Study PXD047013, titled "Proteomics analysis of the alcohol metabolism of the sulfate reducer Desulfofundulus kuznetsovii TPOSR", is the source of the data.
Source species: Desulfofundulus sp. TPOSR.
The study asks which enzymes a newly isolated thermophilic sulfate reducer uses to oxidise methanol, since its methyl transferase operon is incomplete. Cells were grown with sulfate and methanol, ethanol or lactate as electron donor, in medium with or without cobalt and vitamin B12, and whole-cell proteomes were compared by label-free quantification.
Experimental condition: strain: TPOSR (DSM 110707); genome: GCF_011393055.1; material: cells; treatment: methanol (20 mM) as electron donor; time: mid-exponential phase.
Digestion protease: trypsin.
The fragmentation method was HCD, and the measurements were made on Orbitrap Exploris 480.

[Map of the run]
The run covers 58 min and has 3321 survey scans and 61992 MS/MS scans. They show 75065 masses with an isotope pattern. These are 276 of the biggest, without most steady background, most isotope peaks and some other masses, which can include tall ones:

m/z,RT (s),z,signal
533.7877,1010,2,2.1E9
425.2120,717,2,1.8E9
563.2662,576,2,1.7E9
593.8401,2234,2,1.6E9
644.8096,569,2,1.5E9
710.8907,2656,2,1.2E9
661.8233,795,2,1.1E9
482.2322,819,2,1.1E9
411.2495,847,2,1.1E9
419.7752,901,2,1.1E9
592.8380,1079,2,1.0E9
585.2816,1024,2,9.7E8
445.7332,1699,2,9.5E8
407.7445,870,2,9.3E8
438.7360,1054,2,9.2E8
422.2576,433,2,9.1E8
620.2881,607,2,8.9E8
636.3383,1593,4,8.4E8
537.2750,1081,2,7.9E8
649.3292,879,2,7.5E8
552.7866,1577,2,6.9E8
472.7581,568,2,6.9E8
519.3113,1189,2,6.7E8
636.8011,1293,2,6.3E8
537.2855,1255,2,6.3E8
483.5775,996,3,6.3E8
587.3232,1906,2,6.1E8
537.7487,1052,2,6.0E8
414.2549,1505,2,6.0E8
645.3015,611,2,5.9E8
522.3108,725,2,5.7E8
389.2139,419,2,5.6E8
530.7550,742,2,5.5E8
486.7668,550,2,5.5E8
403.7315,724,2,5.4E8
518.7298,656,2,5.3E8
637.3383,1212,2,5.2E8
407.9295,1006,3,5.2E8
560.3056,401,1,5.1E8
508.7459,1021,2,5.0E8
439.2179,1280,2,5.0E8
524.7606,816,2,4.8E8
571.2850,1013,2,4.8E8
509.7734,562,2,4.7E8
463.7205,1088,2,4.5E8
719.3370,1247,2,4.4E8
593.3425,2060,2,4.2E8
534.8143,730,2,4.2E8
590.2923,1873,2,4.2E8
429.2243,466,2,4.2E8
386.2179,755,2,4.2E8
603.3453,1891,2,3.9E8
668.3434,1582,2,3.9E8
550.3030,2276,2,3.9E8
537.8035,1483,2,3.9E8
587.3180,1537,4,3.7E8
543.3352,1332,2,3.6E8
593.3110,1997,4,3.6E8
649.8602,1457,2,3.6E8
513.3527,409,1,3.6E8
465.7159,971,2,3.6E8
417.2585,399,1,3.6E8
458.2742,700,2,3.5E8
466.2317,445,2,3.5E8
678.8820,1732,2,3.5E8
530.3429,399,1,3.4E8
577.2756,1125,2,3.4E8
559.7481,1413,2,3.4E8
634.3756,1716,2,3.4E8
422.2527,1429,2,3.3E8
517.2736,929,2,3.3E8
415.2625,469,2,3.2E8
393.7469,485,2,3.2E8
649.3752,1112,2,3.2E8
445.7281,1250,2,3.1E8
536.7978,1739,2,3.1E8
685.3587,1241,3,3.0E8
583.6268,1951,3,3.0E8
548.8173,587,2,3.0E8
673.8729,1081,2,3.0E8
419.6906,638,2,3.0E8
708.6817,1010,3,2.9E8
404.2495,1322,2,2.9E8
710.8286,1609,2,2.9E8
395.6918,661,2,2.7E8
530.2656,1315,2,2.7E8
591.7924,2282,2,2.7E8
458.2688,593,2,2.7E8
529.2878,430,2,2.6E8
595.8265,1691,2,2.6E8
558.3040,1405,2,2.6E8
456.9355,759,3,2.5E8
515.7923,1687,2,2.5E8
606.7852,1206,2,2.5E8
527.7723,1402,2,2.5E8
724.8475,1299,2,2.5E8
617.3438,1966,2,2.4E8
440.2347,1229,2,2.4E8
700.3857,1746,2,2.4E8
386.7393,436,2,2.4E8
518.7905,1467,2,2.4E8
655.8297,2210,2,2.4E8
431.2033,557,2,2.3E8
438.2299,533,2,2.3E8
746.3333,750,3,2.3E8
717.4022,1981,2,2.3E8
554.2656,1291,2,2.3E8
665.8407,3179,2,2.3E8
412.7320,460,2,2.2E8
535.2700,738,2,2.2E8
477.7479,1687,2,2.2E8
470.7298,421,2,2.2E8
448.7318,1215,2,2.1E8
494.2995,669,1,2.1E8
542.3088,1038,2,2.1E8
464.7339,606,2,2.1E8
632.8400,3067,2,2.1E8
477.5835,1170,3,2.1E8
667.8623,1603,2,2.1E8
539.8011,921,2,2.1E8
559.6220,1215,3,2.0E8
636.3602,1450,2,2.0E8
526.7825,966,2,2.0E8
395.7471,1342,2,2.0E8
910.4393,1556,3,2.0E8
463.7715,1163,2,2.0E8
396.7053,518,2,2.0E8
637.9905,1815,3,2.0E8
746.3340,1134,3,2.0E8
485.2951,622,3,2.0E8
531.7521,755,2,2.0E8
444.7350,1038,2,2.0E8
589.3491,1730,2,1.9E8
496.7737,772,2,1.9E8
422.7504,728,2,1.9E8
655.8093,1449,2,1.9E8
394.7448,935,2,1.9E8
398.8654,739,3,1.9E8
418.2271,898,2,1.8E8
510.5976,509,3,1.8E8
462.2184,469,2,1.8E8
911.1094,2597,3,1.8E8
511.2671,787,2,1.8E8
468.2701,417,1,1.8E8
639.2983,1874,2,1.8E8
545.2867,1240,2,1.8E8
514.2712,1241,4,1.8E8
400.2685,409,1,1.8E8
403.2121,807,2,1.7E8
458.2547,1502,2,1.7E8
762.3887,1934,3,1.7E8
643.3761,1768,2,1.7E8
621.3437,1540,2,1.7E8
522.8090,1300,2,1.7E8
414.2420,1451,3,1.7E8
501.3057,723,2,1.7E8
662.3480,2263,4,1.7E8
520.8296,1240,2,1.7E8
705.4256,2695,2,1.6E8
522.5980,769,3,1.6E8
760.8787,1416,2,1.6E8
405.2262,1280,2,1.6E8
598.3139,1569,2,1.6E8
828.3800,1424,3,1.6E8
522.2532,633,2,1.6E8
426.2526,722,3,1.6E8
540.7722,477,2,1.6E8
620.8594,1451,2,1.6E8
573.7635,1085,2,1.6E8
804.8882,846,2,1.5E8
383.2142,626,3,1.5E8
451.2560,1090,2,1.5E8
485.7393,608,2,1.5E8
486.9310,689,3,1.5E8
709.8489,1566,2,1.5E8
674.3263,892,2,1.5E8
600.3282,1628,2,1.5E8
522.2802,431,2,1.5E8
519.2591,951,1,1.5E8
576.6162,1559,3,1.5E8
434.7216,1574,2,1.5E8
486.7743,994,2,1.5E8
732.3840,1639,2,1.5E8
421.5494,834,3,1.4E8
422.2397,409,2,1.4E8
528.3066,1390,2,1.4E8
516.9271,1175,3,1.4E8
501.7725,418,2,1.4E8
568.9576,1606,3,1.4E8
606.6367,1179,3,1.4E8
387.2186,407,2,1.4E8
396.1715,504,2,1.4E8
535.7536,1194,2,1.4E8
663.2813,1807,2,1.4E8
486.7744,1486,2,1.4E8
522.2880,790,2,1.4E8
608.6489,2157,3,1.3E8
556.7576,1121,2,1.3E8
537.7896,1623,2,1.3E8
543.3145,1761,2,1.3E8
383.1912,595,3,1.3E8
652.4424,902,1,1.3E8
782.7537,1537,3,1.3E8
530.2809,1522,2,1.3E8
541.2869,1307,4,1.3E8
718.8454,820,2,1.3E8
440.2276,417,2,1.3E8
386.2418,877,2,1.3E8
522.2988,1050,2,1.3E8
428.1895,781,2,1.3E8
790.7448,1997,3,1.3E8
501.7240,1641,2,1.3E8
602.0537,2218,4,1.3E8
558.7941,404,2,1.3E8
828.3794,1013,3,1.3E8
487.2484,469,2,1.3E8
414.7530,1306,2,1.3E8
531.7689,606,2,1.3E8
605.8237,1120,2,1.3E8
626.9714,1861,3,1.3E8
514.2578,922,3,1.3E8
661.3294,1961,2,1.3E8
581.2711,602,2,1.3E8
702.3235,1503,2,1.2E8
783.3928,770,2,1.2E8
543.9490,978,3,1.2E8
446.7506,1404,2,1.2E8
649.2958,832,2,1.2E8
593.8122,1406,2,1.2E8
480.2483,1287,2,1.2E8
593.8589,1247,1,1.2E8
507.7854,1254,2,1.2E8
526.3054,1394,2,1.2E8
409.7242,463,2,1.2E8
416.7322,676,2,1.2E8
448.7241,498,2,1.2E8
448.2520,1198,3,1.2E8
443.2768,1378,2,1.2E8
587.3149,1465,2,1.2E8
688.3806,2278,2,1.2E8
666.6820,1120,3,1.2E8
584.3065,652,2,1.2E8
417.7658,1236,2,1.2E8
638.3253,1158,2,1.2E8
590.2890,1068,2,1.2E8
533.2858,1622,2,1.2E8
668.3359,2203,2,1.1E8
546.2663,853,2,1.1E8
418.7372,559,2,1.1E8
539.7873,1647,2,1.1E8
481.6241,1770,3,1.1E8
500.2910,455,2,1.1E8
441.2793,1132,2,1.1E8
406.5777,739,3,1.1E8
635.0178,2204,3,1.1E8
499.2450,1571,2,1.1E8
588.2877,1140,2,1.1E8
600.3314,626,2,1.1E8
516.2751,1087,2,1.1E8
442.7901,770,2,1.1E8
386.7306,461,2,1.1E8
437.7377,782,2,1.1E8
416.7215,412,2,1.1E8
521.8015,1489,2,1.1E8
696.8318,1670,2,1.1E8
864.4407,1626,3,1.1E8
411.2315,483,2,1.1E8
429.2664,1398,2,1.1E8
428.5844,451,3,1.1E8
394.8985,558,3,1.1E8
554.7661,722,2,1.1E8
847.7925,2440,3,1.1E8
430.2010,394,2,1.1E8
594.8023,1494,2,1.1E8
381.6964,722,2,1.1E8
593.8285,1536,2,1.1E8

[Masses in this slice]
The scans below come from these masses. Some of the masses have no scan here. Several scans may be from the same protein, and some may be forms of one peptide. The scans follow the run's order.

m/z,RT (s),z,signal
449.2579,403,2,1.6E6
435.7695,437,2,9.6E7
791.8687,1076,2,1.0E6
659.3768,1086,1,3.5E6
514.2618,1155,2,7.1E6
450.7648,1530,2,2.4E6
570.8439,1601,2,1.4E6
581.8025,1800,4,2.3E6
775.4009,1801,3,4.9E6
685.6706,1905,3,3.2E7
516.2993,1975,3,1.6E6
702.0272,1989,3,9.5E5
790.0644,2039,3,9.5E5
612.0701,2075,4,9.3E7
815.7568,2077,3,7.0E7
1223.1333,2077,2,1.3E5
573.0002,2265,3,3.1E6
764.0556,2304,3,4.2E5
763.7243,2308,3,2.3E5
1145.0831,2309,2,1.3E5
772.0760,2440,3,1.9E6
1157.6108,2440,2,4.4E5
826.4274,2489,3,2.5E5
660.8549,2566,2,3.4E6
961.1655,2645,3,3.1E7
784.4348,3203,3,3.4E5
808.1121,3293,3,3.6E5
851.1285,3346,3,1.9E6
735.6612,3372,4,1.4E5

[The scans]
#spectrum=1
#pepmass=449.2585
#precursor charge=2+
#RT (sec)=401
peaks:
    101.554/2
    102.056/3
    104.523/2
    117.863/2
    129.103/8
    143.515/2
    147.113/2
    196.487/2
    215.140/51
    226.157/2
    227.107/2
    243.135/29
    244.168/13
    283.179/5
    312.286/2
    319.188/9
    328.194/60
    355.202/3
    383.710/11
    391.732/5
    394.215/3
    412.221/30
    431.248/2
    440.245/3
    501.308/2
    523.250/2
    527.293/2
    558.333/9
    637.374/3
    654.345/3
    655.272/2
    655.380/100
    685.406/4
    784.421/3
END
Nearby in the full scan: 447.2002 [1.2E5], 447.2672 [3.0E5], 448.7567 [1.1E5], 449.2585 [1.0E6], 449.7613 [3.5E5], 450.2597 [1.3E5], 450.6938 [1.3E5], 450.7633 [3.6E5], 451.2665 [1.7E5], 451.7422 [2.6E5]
Ions assigned:
  102.056 imm. E
  129.103 y1-18
  147.113 y1
  215.140 a2
  226.157 y2-18
  243.135 b2
  244.168 y2
  283.179 internal PGK
  319.188 y6-18^2+
  328.194 y6^2+
  355.202 y3-18
  383.710 y7-18^2+
  412.221 internal EPGK
  440.245 prec-18^2+
  501.308 y4
  558.333 y5
  637.374 y6-18
  654.345 b6
  655.380 y6
  784.421 y7
Top candidate: IEPGKEPK (near certain, 99%)
Source protein: a variant or close relative of CO-methylating acetyl-CoA synthase (SAMN02745219_00980, A0A1M6DN89, Desulfofundulus thermosubterraneus)

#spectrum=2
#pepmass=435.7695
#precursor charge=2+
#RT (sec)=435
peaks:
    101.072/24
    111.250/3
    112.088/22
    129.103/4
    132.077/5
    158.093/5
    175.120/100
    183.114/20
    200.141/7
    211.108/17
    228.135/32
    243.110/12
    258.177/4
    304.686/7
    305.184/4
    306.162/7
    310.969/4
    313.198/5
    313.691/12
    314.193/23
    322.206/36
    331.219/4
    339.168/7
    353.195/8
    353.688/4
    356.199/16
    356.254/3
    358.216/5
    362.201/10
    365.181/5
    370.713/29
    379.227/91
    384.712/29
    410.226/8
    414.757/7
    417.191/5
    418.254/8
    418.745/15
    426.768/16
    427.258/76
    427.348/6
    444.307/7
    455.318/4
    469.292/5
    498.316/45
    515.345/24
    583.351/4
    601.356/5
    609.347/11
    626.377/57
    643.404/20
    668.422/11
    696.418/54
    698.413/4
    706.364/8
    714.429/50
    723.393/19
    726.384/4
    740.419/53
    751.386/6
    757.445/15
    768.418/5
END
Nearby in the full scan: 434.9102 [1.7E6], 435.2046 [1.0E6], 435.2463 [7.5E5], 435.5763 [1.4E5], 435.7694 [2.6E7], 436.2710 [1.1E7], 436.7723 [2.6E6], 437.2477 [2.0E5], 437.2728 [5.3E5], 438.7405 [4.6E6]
Ions assigned:
  101.072 imm. Q
  112.088 imm. R-17
  158.093 y1-17
  175.120 y1
  200.141 a2
  211.108 b2-17
  228.135 b2
  243.110 internal NQ
  258.177 y4^2+
  313.691 y5-17^2+
  314.193 y2-17
  322.206 y5^2+
  331.219 y2
  339.168 b3-17
  356.199 b3
  370.713 y6-17^2+
  379.227 y6^2+
  426.768 prec-18^2+
  427.258 prec-17^2+
  444.307 y3
  469.292 internal QAIR
  498.316 y4-17
  515.345 y4
  626.377 y5-17
  643.404 y5
  668.422 a6
  696.418 b6
  740.419 y6-17
  757.445 y6
Top candidate: LNQAIRR (near certain, 99%)
Source protein: CO-methylating acetyl-CoA synthase (SAMN02745219_00980, A0A1M6DN89, Desulfofundulus thermosubterraneus)

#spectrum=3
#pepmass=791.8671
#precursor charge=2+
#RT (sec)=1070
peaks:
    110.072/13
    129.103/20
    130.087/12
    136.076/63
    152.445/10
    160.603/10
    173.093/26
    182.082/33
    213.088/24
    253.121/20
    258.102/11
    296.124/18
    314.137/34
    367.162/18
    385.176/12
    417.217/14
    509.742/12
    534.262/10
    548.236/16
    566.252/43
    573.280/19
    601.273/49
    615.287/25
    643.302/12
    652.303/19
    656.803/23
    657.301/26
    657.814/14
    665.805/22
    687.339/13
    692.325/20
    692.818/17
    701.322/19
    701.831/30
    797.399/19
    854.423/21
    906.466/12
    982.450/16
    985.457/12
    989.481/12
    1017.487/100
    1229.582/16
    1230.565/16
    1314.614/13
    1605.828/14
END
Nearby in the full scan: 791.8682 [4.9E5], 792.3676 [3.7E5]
Ions assigned:
  110.072 imm. H
  136.076 imm. Y
  173.093 internal TA
  182.082 y1
  213.088 internal PD
  253.121 y2
  296.124 internal PDT-18
  314.137 internal PDT
  385.176 internal PDTA
  417.217 internal PVGY
  548.236 y5-18
  566.252 y5
  573.280 a5
  601.273 b5
  615.287 b11^2+
  656.803 b12-18^2+
  657.301 b12-17^2+
  665.805 b12^2+
  692.325 b13-18^2+
  692.818 b13-17^2+
  701.322 b13^2+
  701.831 y13-17^2+
  797.399 b7
  854.423 b8
  982.450 y9
  1017.487 b9
  1229.582 b11
Top candidate: YGKDHPVGYPDTAY (near certain, 99%)
Source protein: CO-methylating acetyl-CoA synthase (SAMN02745219_00980, A0A1M6DN89, Desulfofundulus thermosubterraneus)

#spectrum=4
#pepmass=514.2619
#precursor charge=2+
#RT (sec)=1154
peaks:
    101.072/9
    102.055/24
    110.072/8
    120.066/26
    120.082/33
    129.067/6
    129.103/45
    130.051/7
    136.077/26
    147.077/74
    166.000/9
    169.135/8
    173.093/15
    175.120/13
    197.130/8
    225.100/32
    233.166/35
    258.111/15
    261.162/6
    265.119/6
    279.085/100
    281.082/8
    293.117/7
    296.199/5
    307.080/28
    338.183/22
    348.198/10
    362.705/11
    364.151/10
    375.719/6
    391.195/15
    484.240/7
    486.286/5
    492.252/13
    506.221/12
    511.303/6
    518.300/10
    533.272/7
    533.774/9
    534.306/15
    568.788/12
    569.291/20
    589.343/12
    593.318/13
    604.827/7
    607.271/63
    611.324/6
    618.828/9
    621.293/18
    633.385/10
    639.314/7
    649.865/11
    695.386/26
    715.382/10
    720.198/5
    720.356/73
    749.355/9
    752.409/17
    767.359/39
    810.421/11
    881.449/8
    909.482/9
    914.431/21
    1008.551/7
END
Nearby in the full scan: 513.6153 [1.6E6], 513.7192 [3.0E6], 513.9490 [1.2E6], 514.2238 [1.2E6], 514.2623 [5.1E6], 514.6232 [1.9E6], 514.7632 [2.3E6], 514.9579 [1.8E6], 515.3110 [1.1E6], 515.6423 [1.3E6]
Ions assigned:
  102.055 imm. E
  120.082 imm. F
  129.067 y2-18
  136.077 imm. Y
  147.077 y2
  233.166 a2
  258.111 y3-18
  261.162 b2
  364.151 internal EAY
  492.252 internal KEAY
  518.300 b4
  589.343 b5
  749.355 y7-18
  752.409 b6
  767.359 y7
  881.449 b7
  914.431 y8
Top candidate: LFKEAYEGA (near certain, 99%)
Source protein: CO-methylating acetyl-CoA synthase (SAMN02745219_00980, A0A1M6DN89, Desulfofundulus thermosubterraneus)

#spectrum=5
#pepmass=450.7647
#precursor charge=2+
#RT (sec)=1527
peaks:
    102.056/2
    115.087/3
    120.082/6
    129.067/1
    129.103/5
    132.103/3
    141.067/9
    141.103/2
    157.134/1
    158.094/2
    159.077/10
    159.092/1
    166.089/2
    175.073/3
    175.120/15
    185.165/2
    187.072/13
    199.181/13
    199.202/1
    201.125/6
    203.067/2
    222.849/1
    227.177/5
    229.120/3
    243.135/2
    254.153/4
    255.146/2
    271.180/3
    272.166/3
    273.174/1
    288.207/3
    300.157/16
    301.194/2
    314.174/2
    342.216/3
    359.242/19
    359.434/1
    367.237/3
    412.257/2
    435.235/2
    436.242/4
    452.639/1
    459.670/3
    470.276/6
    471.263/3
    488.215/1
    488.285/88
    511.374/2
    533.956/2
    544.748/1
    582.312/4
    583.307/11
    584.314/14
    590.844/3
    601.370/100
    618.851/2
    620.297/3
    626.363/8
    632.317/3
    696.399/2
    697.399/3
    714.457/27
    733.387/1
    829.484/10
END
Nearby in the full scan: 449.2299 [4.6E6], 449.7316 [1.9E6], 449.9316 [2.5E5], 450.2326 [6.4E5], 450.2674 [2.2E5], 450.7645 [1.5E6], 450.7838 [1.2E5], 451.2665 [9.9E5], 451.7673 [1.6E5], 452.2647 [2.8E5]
Ions assigned:
  102.056 imm. E
  158.094 y1-17
  159.077 a2
  175.120 y1
  187.072 b2
  199.181 internal II-28
  201.125 internal DI-28
  227.177 internal II
  229.120 internal DI
  243.135 internal IE
  271.180 y2-17
  288.207 y2
  300.157 b3
  314.174 internal IEA
  342.216 y3-17
  359.242 y3
  470.276 y4-18
  471.263 y4-17
  488.285 y4
  601.370 y5
  714.457 y6
  829.484 y7
Top candidate: ADIIEAIR (near certain, 99%)
Source protein: CO-methylating acetyl-CoA synthase (SAMN02745219_00980, A0A1M6DN89, Desulfofundulus thermosubterraneus)

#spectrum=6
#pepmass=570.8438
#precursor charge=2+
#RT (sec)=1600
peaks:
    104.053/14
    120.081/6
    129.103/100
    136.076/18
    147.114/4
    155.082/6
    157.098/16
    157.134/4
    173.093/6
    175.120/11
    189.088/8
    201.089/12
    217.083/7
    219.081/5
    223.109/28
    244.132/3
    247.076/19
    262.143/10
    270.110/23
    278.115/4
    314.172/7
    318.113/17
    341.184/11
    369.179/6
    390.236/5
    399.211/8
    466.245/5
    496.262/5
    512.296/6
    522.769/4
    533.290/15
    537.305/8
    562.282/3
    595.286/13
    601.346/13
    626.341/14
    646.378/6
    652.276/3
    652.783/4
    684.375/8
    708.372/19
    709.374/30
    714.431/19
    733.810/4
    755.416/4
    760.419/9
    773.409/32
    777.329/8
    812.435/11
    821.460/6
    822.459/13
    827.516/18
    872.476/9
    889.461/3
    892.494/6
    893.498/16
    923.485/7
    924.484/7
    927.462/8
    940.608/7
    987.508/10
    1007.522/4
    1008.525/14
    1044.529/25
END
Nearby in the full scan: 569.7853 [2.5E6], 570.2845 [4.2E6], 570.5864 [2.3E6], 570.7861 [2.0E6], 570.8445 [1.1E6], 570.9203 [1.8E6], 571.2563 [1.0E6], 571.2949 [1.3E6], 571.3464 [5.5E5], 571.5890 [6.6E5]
Ions assigned:
  173.093 a2
  175.120 y1
  201.089 b2
  314.172 b3
  601.346 y5
  714.431 y6
  827.516 y7
  940.608 y8
Top candidate: AEILLNQAIR (very likely, 85%); alternatively something else (long shot, 15%)
Source protein: CO-methylating acetyl-CoA synthase (SAMN02745219_00980, A0A1M6DN89, Desulfofundulus thermosubterraneus)

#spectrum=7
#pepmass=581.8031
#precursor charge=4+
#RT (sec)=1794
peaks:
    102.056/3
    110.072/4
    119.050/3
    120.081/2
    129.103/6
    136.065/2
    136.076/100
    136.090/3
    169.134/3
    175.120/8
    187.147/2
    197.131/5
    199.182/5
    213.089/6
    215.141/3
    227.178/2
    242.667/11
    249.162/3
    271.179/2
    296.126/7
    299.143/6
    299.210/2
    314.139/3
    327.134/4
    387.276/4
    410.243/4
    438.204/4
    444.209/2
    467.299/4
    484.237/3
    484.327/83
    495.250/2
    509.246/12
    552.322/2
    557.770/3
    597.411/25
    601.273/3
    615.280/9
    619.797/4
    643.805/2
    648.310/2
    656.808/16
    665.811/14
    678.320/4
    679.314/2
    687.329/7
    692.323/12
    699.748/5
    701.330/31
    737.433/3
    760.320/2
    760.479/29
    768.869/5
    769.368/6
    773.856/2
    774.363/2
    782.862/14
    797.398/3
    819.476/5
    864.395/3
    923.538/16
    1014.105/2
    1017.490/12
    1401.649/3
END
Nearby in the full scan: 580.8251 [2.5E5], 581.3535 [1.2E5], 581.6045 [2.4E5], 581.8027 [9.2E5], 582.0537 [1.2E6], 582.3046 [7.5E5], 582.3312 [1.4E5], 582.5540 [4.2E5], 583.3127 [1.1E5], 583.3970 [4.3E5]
Relative to scan 3, this peptide measures about 741.46 Da heavier. Shared peaks include that scan's b5, b7, b9, b11^2+, b12^2+ and b13^2+. Moved by the same mass: scan 3's y1 to 923.538 (y7 here).
Ions assigned:
  110.072 imm. H
  136.076 imm. Y
  136.090 y2-17^2+
  169.134 internal PV-28
  175.120 y1
  197.131 internal PV
  213.089 internal PD
  242.667 y4^2+
  271.179 y2-17
  296.126 internal PDT-18
  299.143 internal YY-28
  299.210 y5^2+
  314.139 internal PDT
  327.134 internal YY
  387.276 y3
  444.209 b12^3+
  467.299 y4-17
  484.327 y4
  509.246 b9^2+
  557.770 b10^2+
  597.411 y5
  601.273 b5
  615.280 b11^2+
  656.808 b12-18^2+
  665.811 b12^2+
  692.323 b13-18^2+
  701.330 b13^2+
  760.479 y6
  773.856 b14-18^2+
  774.363 b14-18^2+ isotope
  782.862 b14^2+
  797.398 b7
  864.395 b15^2+
  923.538 y7
  1017.490 b9
  1401.649 b13
Top candidate: YGKDHPVGYPDTAYYLPVIR (near certain, 99%)
Source protein: CO-methylating acetyl-CoA synthase (SAMN02745219_00980, A0A1M6DN89, Desulfofundulus thermosubterraneus)

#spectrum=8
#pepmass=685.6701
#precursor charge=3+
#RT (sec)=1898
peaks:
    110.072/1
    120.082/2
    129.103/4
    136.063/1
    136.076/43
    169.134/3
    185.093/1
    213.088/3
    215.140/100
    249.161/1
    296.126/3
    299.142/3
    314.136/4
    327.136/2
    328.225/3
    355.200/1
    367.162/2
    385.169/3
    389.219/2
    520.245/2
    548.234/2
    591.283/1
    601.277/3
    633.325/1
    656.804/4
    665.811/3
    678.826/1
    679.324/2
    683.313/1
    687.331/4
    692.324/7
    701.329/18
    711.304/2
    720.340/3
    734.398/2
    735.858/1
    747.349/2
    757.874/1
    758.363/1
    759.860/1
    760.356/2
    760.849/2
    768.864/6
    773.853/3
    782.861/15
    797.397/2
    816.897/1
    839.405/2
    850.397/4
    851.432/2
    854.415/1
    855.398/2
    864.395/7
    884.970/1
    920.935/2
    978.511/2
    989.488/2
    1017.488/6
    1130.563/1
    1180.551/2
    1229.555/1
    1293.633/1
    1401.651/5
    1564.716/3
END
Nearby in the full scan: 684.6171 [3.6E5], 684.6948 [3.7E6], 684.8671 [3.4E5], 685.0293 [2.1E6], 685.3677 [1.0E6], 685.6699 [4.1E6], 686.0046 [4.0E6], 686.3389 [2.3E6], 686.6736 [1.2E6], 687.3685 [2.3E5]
Against scan 7, the neutral mass is about 269.19 Da lighter. Recurring here: scan 7's b5, b7, b9, b12^2+, b13, b13^2+, b14^2+ and b15^2+. Moved by the same mass: that scan's y5 to 328.225 (y3 here).
Ions assigned:
  110.072 imm. H
  136.076 imm. Y
  185.093 internal PD-28
  213.088 internal PD
  215.140 y2
  296.126 internal PDT-18
  299.142 internal YY-28
  314.136 internal PDT
  327.136 internal YY
  328.225 y3
  601.277 b5
  656.804 b12-18^2+
  665.811 b12^2+
  692.324 b13-18^2+
  701.329 b13^2+
  711.304 internal PDTAYY
  773.853 b14-18^2+
  782.861 b14^2+
  797.397 b7
  854.415 b8
  864.395 b15^2+
  920.935 b16^2+
  989.488 a9
  1017.488 b9
  1229.555 b11
  1401.651 b13
  1564.716 b14
Top candidate: YGKDHPVGYPDTAYYLPV (near certain, 99%)
Source protein: CO-methylating acetyl-CoA synthase (SAMN02745219_00980, A0A1M6DN89, Desulfofundulus thermosubterraneus)

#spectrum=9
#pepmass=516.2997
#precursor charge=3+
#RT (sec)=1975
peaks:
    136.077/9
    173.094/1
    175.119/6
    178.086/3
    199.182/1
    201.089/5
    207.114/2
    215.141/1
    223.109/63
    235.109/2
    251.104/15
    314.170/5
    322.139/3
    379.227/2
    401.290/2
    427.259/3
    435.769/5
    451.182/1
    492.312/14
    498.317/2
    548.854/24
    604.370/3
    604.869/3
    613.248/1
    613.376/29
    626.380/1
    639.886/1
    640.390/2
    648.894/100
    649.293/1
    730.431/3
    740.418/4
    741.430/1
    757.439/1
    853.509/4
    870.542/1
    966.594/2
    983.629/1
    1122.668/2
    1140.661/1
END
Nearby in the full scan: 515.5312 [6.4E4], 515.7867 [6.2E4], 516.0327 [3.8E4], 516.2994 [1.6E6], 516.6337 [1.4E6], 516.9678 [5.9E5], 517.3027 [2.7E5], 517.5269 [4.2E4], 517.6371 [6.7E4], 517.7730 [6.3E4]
Relative to scan 2, the neutral mass is about 676.35 Da heavier. Recurring here: scan 2's y1, y6 and y6^2+.
Ions assigned:
  136.077 imm. Y
  173.094 internal AE-28
  175.119 y1
  201.089 internal AE
  207.114 internal YA-28
  223.109 a2
  235.109 internal YA
  251.104 b2
  314.170 internal AEI
  322.139 b3
  379.227 y6^2+
  427.259 y7-17^2+
  435.769 y7^2+
  451.182 b4
  492.312 y8^2+
  498.317 y4-17
  548.854 y9^2+
  604.370 y10-18^2+
  604.869 y10-17^2+
  613.376 y10^2+
  626.380 y5-17
  639.886 y11-18^2+
  648.894 y11^2+
  730.431 y12^2+
  740.418 y6-17
  757.439 y6
  853.509 y7-17
  870.542 y7
  966.594 y8-17
Top candidate: SYAEILLNQAIRR (near certain, 99%)
Source protein: CO-methylating acetyl-CoA synthase (SAMN02745219_00980, A0A1M6DN89, Desulfofundulus thermosubterraneus)

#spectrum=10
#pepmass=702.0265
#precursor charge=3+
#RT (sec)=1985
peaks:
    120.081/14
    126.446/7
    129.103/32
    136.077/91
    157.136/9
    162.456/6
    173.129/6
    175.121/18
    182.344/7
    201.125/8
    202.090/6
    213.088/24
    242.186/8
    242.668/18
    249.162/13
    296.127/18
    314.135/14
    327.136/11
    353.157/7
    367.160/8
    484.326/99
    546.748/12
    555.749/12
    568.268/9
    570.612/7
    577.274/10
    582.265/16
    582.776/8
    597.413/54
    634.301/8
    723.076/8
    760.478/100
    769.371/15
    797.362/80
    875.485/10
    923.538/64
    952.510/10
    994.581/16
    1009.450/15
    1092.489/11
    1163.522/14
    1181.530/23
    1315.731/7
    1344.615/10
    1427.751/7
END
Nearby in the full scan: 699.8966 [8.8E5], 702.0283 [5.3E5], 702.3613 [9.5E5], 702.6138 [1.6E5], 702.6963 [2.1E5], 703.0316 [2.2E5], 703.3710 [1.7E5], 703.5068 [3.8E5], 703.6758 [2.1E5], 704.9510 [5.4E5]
Ions assigned:
  136.077 imm. Y
  175.121 y1
  213.088 internal PD
  242.668 y4^2+
  296.127 internal PDT-18
  314.135 internal PDT
  327.136 internal YY
  484.326 y4
  546.748 b11-18^2+
  555.749 b11^2+
  577.274 b6
  582.265 b12-18^2+
  597.413 y5
  634.301 b7
  760.478 y6
  769.371 a8
  797.362 b8
  923.538 y7
  994.581 y8
  1009.450 b10
  1092.489 b11-18
  1163.522 b12-18
  1181.530 b12
Top candidate: GADHPVGYPDTAYYLPVIR (near certain, 99%)
Source protein: a variant or close relative of CO-methylating acetyl-CoA synthase (SAMN02745219_00980, A0A1M6DN89, Desulfofundulus thermosubterraneus)

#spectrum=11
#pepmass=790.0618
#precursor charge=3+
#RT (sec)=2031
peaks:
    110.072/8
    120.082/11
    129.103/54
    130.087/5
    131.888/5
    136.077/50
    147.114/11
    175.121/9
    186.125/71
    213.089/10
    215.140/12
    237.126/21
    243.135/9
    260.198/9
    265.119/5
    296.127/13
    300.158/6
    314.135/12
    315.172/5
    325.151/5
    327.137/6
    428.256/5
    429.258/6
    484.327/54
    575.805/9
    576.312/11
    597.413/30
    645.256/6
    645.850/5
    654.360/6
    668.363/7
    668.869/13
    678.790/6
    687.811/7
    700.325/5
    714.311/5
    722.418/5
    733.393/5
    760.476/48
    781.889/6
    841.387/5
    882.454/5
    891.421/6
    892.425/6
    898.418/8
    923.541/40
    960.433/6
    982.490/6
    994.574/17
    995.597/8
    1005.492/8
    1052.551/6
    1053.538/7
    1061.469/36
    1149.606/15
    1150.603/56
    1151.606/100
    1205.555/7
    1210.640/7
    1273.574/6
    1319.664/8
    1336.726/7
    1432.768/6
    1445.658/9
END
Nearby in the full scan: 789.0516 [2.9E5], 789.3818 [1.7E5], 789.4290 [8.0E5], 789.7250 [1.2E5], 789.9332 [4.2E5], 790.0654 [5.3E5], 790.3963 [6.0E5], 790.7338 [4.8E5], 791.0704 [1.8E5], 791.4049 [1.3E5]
Relative to scan 10, the neutral mass is about 264.11 Da heavier. Recurring here: scan 10's y1, y4, y5, y6, y7 and y8. Moved by the same mass, divided by the ion's charge: that scan's b6 to 841.387 (b8 here), b7 to 898.418 (b9 here), b8 to 1061.469 (b10 here), b10 to 1273.574 (b12 here), b11^2+ to 687.811 (b13^2+ here).
Ions assigned:
  110.072 imm. H
  136.077 imm. Y
  175.121 y1
  213.089 internal PD
  237.126 a2
  265.119 b2
  314.135 b6-18^2+
  327.137 internal YY
  484.327 y4
  597.413 y5
  645.256 b6
  645.850 y11-17^2+
  654.360 y11^2+
  678.790 b13-18^2+
  687.811 b13^2+
  714.311 b14-18^2+
  760.476 y6
  841.387 b8
  898.418 b9
  923.541 y7
  994.574 y8
  1052.551 y19^2+
  1061.469 b10
  1210.640 y10
  1273.574 b12
  1445.658 b14
Top candidate: TYGADHPVGYPDTAYYLPVIR (near certain, 99%)
Source protein: a variant or close relative of CO-methylating acetyl-CoA synthase (SAMN02745219_00980, A0A1M6DN89, Desulfofundulus thermosubterraneus)

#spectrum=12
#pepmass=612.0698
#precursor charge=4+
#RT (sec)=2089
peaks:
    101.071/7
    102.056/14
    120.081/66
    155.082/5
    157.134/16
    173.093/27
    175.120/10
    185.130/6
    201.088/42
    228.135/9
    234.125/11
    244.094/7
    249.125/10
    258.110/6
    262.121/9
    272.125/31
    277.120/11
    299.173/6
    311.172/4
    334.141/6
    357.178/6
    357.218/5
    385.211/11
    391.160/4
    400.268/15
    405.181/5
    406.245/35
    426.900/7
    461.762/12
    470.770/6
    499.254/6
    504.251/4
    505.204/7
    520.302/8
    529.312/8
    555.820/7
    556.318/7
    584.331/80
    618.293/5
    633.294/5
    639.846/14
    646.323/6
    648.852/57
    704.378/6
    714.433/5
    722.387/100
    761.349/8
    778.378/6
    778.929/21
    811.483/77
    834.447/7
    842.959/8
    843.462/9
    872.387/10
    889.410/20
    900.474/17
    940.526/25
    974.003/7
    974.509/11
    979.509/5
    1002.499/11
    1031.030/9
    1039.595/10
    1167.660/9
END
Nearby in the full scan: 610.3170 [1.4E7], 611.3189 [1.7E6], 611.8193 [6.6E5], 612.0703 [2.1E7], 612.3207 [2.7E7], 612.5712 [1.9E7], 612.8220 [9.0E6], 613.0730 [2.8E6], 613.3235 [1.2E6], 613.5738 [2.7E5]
Ions assigned:
  101.071 imm. Q
  102.056 imm. E
  120.081 imm. F
  155.082 internal PG
  157.134 internal AI-28
  173.093 a2
  175.120 y1
  185.130 internal AI
  201.088 b2
  228.135 internal IN
  234.125 internal NF-28
  244.094 internal DQ
  249.125 internal FE-28
  258.110 internal EGA
  262.121 internal NF
  272.125 b3
  277.120 internal FE
  299.173 internal AIN
  334.141 internal FEG
  357.178 internal DQI
  357.218 a4
  385.211 b4
  391.160 internal FDQ
  400.268 y3
  405.181 internal FEGA
  406.245 y7^2+
  461.762 y8-18^2+
  470.770 y8^2+
  499.254 b5
  504.251 internal FDQI
  505.204 internal NFDQ
  520.302 y9^2+
  529.312 y4
  555.820 y10^2+
  556.318 y10^2+ isotope
  584.331 y11^2+
  639.846 y12-18^2+
  646.323 b6
  648.852 y12^2+
  714.433 y6
  722.387 y13^2+
  761.349 b7
  778.929 y14^2+
  811.483 y7
  834.447 y15-17^2+
  842.959 y15^2+
  843.462 y15^2+ isotope
  872.387 b8-17
  889.410 b8
  900.474 y16^2+
  940.526 y8
  974.003 y17^2+
  974.509 y17^2+ isotope
  1002.499 b9
  1031.030 y18^2+
  1039.595 y9
  1167.660 y11
Top candidate: AEAINFDQIFEGAVEPGKEPKR (near certain, 99%)
Source protein: CO-methylating acetyl-CoA synthase (SAMN02745219_00980, A0A1M6DN89, Desulfofundulus thermosubterraneus)

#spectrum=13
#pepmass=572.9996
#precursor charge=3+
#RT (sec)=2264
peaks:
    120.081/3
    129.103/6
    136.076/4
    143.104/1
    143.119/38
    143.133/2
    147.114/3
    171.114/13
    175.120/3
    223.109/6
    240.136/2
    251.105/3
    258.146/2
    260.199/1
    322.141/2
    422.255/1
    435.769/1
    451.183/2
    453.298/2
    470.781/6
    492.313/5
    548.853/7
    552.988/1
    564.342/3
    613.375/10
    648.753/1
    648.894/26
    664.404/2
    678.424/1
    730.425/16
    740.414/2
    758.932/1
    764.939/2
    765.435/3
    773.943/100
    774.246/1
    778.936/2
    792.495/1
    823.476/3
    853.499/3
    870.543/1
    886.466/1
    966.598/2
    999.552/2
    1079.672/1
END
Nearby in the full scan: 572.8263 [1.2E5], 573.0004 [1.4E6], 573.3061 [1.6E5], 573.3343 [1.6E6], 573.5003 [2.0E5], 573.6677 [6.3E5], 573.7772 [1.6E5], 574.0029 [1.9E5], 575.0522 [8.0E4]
Against scan 9, this peptide measures about 170.10 Da heavier. Recurring here: that scan's y1, y7^2+, y8^2+, y9^2+, y10^2+, y11^2+ and y12^2+.
Ions assigned:
  136.076 imm. Y
  143.119 a2
  171.114 b2
  175.120 y1
  223.109 internal SY-28
  240.136 b3-18
  251.105 internal SY
  258.146 b3
  322.141 internal SYA
  435.769 y7^2+
  451.183 internal SYAE
  492.313 y8^2+
  548.853 y9^2+
  613.375 y10^2+
  648.894 y11^2+
  730.425 y12^2+
  740.414 y6-17
  764.939 y13-18^2+
  765.435 y13-17^2+
  773.943 y13^2+
  823.476 y14^2+
  853.499 y7-17
  966.598 y8-17
  1079.672 y9-17
Top candidate: AVSYAEILLNQAIRR (near certain, 99%)
Source protein: CO-methylating acetyl-CoA synthase (SAMN02745219_00980, A0A1M6DN89, Desulfofundulus thermosubterraneus)

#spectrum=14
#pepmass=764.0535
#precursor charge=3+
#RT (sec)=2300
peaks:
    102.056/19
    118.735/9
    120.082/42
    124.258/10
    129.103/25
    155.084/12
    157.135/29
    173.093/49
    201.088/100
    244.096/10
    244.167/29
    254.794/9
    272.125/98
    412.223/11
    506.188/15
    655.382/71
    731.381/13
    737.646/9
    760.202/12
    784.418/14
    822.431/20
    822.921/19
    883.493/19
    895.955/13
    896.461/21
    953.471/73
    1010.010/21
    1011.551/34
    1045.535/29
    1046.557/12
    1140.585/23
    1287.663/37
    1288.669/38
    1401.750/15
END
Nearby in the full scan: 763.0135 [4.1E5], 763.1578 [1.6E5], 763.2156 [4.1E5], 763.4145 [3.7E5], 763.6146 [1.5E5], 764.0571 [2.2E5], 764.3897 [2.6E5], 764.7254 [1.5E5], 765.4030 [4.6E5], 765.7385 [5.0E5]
Against scan 12, this peptide measures about 155.11 Da lighter. Recurring here: that scan's b2 and b3. Shifted by that mass, divided by the ion's charge: scan 12's y18^2+ to 953.471 (y17^2+ here).
Ions assigned:
  102.056 imm. E
  120.082 imm. F
  129.103 y1-18
  155.084 internal PG
  173.093 a2
  201.088 b2
  244.096 internal DQ
  244.167 y2
  272.125 b3
  412.223 internal EPGK
  506.188 internal N[+0.9840]FDQ
  655.382 y6
  784.418 y7
  883.493 y8
  895.955 y16^2+
  896.461 y16^2+ isotope
  953.471 y17^2+
  1010.010 y18^2+
  1011.551 y10
  1045.535 y19^2+
  1140.585 y11
  1287.663 y12
  1288.669 y12 isotope
Top candidate: AEAIN[+0.9840]FDQIFEGAVEPGKEPK (very likely, 90%); alternatively AEAINFDQ[+0.9840]IFEGAVEPGKEPK (long shot, 5%)
The peaks do not settle the modification site.
Source protein: CO-methylating acetyl-CoA synthase (SAMN02745219_00980, A0A1M6DN89, Desulfofundulus thermosubterraneus)

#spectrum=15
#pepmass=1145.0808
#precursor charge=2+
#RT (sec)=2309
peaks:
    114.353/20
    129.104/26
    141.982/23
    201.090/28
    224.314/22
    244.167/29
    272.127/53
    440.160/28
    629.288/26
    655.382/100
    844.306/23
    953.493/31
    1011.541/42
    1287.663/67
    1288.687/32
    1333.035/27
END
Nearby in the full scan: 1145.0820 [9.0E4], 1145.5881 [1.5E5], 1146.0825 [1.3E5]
Relative to scan 14, the neutral mass is about 0.99 Da lighter. Recurring here: that scan's b2, b3, y2, y6, y10 and y12.
Ions assigned:
  129.104 y1-18
  201.090 b2
  244.167 y2
  272.127 b3
  629.288 b6-17
  655.382 y6
  1011.541 y10
  1287.663 y12
Top candidate: AEAINFDQIFEGAVEPGKEPK (very likely, 90%)
Source protein: CO-methylating acetyl-CoA synthase (SAMN02745219_00980, A0A1M6DN89, Desulfofundulus thermosubterraneus)

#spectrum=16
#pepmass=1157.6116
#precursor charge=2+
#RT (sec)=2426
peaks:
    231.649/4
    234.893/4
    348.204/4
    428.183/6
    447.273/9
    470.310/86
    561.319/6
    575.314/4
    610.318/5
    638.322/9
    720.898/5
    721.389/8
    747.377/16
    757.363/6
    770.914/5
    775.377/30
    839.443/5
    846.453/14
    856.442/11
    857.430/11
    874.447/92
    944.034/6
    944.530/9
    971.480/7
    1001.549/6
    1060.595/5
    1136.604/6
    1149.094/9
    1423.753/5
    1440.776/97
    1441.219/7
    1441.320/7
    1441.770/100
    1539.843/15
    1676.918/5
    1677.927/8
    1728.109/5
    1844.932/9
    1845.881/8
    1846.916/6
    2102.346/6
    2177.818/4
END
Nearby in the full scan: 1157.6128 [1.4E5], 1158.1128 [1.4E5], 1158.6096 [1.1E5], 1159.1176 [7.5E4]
Ions assigned:
  428.183 b4
  470.310 y4
  638.322 b6
  720.898 y13^2+
  757.363 b7-18
  775.377 b7
  846.453 a8
  856.442 b8-18
  857.430 b8-17
  874.447 b8
  944.034 y17^2+
  944.530 y17^2+ isotope
  971.480 b9
  1060.595 y10
  1149.094 prec-17^2+
  1423.753 y13-17
  1440.776 y13
  1441.770 y13 isotope
  1539.843 y14
  1676.918 y15
  1677.927 y15 isotope
  1844.932 b17
Top candidate: SPENPLHVPPWTGFIGDPVVR (very likely, 90%)
Source protein: CO-methylating acetyl-CoA synthase (SAMN02745219_00980, A0A1M6DN89, Desulfofundulus thermosubterraneus)

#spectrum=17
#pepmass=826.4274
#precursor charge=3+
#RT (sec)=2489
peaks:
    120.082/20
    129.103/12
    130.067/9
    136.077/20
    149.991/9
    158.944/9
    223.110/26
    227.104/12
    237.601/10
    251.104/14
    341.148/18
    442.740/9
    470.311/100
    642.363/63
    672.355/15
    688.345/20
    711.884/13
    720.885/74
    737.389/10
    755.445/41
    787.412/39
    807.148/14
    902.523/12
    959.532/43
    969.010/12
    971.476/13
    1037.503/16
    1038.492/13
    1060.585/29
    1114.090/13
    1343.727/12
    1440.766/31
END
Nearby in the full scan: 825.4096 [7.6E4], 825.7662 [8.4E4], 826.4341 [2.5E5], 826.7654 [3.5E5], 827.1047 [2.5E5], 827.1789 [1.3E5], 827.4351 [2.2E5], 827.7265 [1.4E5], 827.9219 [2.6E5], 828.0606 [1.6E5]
Against scan 16, the neutral mass is about 163.05 Da heavier. Recurring here: scan 16's y4, y10, y13 and y13^2+. Shifted by that mass: that scan's b8 to 1037.503 (b9 here).
Ions assigned:
  120.082 imm. F
  136.077 imm. Y
  223.110 a2
  227.104 internal PE
  251.104 b2
  341.148 internal PEN
  470.311 y4
  642.363 y6
  672.355 y12^2+
  688.345 internal PENPLH
  711.884 y13-18^2+
  720.885 y13^2+
  755.445 y7
  902.523 y8
  959.532 y9
  1037.503 b9
  1060.585 y10
  1114.090 y20^2+
  1343.727 y12
  1440.766 y13
Top candidate: YSPENPLHVPPWTGFIGDPVVR (very likely, 90%)
Source protein: CO-methylating acetyl-CoA synthase (SAMN02745219_00980, A0A1M6DN89, Desulfofundulus thermosubterraneus)

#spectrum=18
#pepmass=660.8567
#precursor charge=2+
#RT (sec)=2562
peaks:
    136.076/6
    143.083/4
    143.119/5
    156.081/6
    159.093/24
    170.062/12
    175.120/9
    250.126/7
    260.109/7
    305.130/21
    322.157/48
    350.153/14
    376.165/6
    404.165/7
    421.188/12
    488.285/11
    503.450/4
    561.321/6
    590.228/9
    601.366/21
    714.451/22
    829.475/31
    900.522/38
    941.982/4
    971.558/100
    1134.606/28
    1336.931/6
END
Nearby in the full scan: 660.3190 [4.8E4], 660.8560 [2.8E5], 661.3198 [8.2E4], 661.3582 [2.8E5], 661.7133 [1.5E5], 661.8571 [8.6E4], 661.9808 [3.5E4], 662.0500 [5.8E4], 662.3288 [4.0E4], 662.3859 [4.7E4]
Relative to scan 5, the neutral mass is about 420.18 Da heavier. Shared peaks include scan 5's y1, y4, y5, y6 and y7.
Ions assigned:
  136.076 imm. Y
  143.083 internal AA
  159.093 imm. W
  175.120 y1
  322.157 a2
  350.153 b2
  421.188 b3
  488.285 y4
  601.366 y5
  714.451 y6
  829.475 y7
  900.522 y8
  971.558 y9
  1134.606 y10
Top candidate: WYAADIIEAIR (near certain, 99%)
Source protein: CO-methylating acetyl-CoA synthase (SAMN02745219_00980, A0A1M6DN89, Desulfofundulus thermosubterraneus)

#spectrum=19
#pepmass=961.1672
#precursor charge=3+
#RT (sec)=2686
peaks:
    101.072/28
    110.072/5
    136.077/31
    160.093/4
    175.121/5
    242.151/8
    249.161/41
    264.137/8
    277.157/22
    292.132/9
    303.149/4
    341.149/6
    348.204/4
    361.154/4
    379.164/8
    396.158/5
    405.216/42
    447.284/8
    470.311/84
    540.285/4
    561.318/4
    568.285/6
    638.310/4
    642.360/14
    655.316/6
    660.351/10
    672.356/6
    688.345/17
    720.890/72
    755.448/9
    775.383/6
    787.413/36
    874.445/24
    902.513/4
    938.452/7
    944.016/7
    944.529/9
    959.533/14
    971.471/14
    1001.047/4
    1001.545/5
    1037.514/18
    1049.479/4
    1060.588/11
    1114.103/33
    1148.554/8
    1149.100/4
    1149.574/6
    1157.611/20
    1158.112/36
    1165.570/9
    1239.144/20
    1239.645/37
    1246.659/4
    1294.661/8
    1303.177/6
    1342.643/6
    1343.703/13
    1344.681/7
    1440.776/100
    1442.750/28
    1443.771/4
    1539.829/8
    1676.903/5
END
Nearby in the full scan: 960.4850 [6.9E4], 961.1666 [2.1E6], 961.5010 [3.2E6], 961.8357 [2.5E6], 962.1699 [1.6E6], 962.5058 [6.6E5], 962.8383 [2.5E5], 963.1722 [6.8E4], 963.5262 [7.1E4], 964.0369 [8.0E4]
Against scan 17, the neutral mass is about 404.22 Da heavier. The peaks in common include scan 17's y8, y9, y10, y12, y12^2+, y13, y13^2+ and y20^2+. Shifted by that mass: that scan's b2 to 655.316 (b5 here).
Ions assigned:
  101.072 imm. Q
  110.072 imm. H
  136.077 imm. Y
  175.121 y1
  242.151 internal LQ
  249.161 a2
  264.137 internal QY-28
  277.157 b2
  292.132 internal QY
  341.149 internal PEN
  348.204 internal PLH
  361.154 internal QYS-18
  379.164 internal QYS
  405.216 b3
  470.311 y4
  540.285 a4
  568.285 b4
  642.360 y6
  655.316 b5
  672.356 y12^2+
  688.345 internal PENPLH
  720.890 y13^2+
  755.448 y7
  902.513 y8
  944.016 y17^2+
  959.533 y9
  1001.047 y18^2+
  1001.545 y18^2+ isotope
  1060.588 y10
  1114.103 y20^2+
  1149.100 y21-17^2+
  1157.611 y21^2+
  1158.112 y21^2+ isotope
  1239.144 y22^2+
  1239.645 y22^2+ isotope
  1246.659 y11
  1294.661 y23-17^2+
  1303.177 y23^2+
  1342.643 b11
  1343.703 y12
  1440.776 y13
  1539.829 y14
  1676.903 y15
Top candidate: YLQYSPENPLHVPPWTGFIGDPVVR (near certain, 99%)
Source protein: CO-methylating acetyl-CoA synthase (SAMN02745219_00980, A0A1M6DN89, Desulfofundulus thermosubterraneus)

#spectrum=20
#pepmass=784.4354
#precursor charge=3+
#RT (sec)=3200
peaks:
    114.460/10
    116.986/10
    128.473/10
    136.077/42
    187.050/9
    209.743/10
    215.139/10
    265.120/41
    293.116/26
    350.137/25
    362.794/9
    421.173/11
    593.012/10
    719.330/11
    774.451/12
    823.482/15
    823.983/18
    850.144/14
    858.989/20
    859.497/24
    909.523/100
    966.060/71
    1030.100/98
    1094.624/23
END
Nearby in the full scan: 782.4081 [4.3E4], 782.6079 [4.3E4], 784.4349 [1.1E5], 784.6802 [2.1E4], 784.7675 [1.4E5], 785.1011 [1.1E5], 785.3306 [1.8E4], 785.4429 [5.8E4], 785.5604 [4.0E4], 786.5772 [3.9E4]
Ions assigned:
  136.077 imm. Y
  215.139 internal IT
  265.120 a2
  293.116 b2
  350.137 b3
  421.173 b4
  823.482 y14^2+
  823.983 y14^2+ isotope
  858.989 y15^2+
  859.497 y15^2+ isotope
  909.523 y16^2+
  966.060 y17^2+
  1030.100 y19^2+
  1094.624 y20^2+
Top candidate: YEGAITAVSYAEILLNQAIRR (very likely, 90%)
Source protein: CO-methylating acetyl-CoA synthase (SAMN02745219_00980, A0A1M6DN89, Desulfofundulus thermosubterraneus)

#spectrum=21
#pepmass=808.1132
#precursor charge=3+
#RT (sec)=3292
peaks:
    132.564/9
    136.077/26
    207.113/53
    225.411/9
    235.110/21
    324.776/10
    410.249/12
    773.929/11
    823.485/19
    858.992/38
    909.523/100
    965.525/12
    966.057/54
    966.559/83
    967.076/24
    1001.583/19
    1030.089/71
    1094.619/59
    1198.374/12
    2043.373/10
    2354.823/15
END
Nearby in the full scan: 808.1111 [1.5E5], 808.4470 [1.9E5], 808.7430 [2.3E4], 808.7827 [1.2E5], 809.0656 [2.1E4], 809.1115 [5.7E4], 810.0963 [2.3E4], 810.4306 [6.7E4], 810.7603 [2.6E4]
Against scan 20, the neutral mass is about 71.03 Da heavier. Shared peaks include that scan's y14^2+, y15^2+, y16^2+, y17^2+, y19^2+ and y20^2+.
Ions assigned:
  136.077 imm. Y
  207.113 a2
  235.110 b2
  773.929 y13^2+
  823.485 y14^2+
  858.992 y15^2+
  909.523 y16^2+
  966.057 y17^2+
  966.559 y17^2+ isotope
  1001.583 y18^2+
  1030.089 y19^2+
  1094.619 y20^2+
Top candidate: AYEGAITAVSYAEILLNQAIRR (very likely, 90%)
Source protein: CO-methylating acetyl-CoA synthase (SAMN02745219_00980, A0A1M6DN89, Desulfofundulus thermosubterraneus)

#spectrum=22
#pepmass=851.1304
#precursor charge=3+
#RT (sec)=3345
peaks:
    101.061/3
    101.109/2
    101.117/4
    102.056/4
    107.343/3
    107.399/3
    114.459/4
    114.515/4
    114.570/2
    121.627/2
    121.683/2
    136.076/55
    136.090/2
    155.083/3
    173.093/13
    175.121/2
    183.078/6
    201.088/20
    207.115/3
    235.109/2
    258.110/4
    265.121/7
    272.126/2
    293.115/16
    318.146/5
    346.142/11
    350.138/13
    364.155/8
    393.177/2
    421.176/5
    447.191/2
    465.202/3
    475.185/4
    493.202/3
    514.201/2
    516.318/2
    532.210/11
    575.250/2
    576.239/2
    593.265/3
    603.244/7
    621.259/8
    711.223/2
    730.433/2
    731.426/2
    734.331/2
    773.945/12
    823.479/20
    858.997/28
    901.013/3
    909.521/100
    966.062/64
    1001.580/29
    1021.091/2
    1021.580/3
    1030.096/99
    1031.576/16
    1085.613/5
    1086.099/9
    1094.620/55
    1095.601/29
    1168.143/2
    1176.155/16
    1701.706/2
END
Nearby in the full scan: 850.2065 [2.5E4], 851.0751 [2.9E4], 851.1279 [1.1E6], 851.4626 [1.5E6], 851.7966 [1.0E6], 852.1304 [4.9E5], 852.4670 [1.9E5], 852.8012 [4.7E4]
Against scan 21, the neutral mass is about 129.05 Da heavier. Shared peaks include scan 21's y13^2+, y14^2+, y15^2+, y16^2+, y17^2+, y18^2+, y19^2+ and y20^2+. Shifted by that mass: scan 21's b2 to 364.155 (b3 here).
Ions assigned:
  102.056 a1
  136.076 imm. Y
  173.093 a2
  175.121 y1
  183.078 b2-18
  201.088 b2
  207.115 internal AY-28
  235.109 internal AY
  258.110 internal EGA
  265.121 internal YE-28
  293.115 internal YE
  346.142 b3-18
  350.138 internal YEG
  364.155 b3
  421.176 internal AYEG
  465.202 a4
  475.185 b4-18
  493.202 b4
  532.210 b5-18
  593.265 a6
  603.244 b6-18
  621.259 b6
  730.433 y12^2+
  734.331 b7
  773.945 y13^2+
  823.479 y14^2+
  858.997 y15^2+
  901.013 y16-17^2+
  909.521 y16^2+
  966.062 y17^2+
  1001.580 y18^2+
  1021.091 y19-18^2+
  1021.580 y19-17^2+
  1030.096 y19^2+
  1085.613 y20-18^2+
  1086.099 y20-17^2+
  1094.620 y20^2+
  1176.155 y21^2+
Top candidate: EAYEGAITAVSYAEILLNQAIRR (near certain, 99%)
Source protein: CO-methylating acetyl-CoA synthase (SAMN02745219_00980, A0A1M6DN89, Desulfofundulus thermosubterraneus)

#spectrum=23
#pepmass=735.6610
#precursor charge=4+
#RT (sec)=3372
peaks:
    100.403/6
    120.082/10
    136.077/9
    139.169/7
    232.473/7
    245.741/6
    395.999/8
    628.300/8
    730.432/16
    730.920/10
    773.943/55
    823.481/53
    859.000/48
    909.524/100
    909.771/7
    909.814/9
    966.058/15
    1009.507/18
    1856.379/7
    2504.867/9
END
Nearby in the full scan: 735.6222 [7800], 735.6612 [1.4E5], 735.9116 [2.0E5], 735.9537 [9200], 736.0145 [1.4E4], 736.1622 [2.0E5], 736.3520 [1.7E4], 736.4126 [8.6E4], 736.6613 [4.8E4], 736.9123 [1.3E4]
Against scan 22, this peptide measures about 388.25 Da heavier. Shared peaks include scan 22's y12^2+, y13^2+, y14^2+, y15^2+, y16^2+ and y17^2+. Moved by the same mass: scan 22's b6 to 1009.507 (b9 here).
Ions assigned:
  120.082 imm. F
  136.077 imm. Y
  730.432 y12^2+
  773.943 y13^2+
  823.481 y14^2+
  859.000 y15^2+
  909.524 y16^2+
  966.058 y17^2+
  1009.507 b9
Top candidate: LFKEAYEGAITAVSYAEILLNQAIRR (toss-up, 60%); alternatively something else (toss-up, 40%)
Source protein: CO-methylating acetyl-CoA synthase (SAMN02745219_00980, A0A1M6DN89, Desulfofundulus thermosubterraneus), if the peptide is right

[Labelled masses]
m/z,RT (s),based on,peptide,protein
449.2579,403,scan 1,IEPGKEPK,a variant or close relative of CO-methylating acetyl-CoA synthase (A0A1M6DN89)
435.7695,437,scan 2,LNQAIRR,CO-methylating acetyl-CoA synthase (A0A1M6DN89)
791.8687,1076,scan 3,YGKDHPVGYPDTAY,CO-methylating acetyl-CoA synthase (A0A1M6DN89)
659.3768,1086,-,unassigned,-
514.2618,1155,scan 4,LFKEAYEGA,CO-methylating acetyl-CoA synthase (A0A1M6DN89)
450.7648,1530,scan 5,ADIIEAIR,CO-methylating acetyl-CoA synthase (A0A1M6DN89)
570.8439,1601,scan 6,AEILLNQAIR,CO-methylating acetyl-CoA synthase (A0A1M6DN89)
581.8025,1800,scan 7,YGKDHPVGYPDTAYYLPVIR,CO-methylating acetyl-CoA synthase (A0A1M6DN89)
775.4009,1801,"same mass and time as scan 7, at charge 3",YGKDHPVGYPDTAYYLPVIR,CO-methylating acetyl-CoA synthase (A0A1M6DN89)
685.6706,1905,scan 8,YGKDHPVGYPDTAYYLPV,CO-methylating acetyl-CoA synthase (A0A1M6DN89)
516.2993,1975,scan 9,SYAEILLNQAIRR,CO-methylating acetyl-CoA synthase (A0A1M6DN89)
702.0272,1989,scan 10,GADHPVGYPDTAYYLPVIR,a variant or close relative of CO-methylating acetyl-CoA synthase (A0A1M6DN89)
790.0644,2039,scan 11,TYGADHPVGYPDTAYYLPVIR,a variant or close relative of CO-methylating acetyl-CoA synthase (A0A1M6DN89)
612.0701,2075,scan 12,AEAINFDQIFEGAVEPGKEPKR,CO-methylating acetyl-CoA synthase (A0A1M6DN89)
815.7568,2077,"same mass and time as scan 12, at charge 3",AEAINFDQIFEGAVEPGKEPKR,CO-methylating acetyl-CoA synthase (A0A1M6DN89)
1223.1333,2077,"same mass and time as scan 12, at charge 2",AEAINFDQIFEGAVEPGKEPKR,CO-methylating acetyl-CoA synthase (A0A1M6DN89)
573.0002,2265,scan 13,AVSYAEILLNQAIRR,CO-methylating acetyl-CoA synthase (A0A1M6DN89)
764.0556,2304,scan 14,AEAIN[+0.9840]FDQIFEGAVEPGKEPK (site uncertain),CO-methylating acetyl-CoA synthase (A0A1M6DN89)
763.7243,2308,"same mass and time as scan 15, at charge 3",AEAINFDQIFEGAVEPGKEPK,CO-methylating acetyl-CoA synthase (A0A1M6DN89)
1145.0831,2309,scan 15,AEAINFDQIFEGAVEPGKEPK,CO-methylating acetyl-CoA synthase (A0A1M6DN89)
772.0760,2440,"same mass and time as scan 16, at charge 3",SPENPLHVPPWTGFIGDPVVR,CO-methylating acetyl-CoA synthase (A0A1M6DN89)
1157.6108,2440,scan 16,SPENPLHVPPWTGFIGDPVVR,CO-methylating acetyl-CoA synthase (A0A1M6DN89)
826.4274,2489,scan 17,YSPENPLHVPPWTGFIGDPVVR,CO-methylating acetyl-CoA synthase (A0A1M6DN89)
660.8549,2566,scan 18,WYAADIIEAIR,CO-methylating acetyl-CoA synthase (A0A1M6DN89)
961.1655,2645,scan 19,YLQYSPENPLHVPPWTGFIGDPVVR,CO-methylating acetyl-CoA synthase (A0A1M6DN89)
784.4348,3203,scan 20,YEGAITAVSYAEILLNQAIRR,CO-methylating acetyl-CoA synthase (A0A1M6DN89)
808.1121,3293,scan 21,AYEGAITAVSYAEILLNQAIRR,CO-methylating acetyl-CoA synthase (A0A1M6DN89)
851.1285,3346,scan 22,EAYEGAITAVSYAEILLNQAIRR,CO-methylating acetyl-CoA synthase (A0A1M6DN89)
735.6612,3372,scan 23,LFKEAYEGAITAVSYAEILLNQAIRR (uncertain),"CO-methylating acetyl-CoA synthase (A0A1M6DN89), if the peptide is right"

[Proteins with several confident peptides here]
- Scans 1, 2, 3, 4, 5, 6, 7, 8, 9, 10, 11, 12, 13, 14, 15, 16, 17, 18, 19, 20, 21 and 22: 21 peptides of CO-methylating acetyl-CoA synthase (SAMN02745219_00980, A0A1M6DN89, Desulfofundulus thermosubterraneus) or of its close relatives. Scan 23 may belong here too.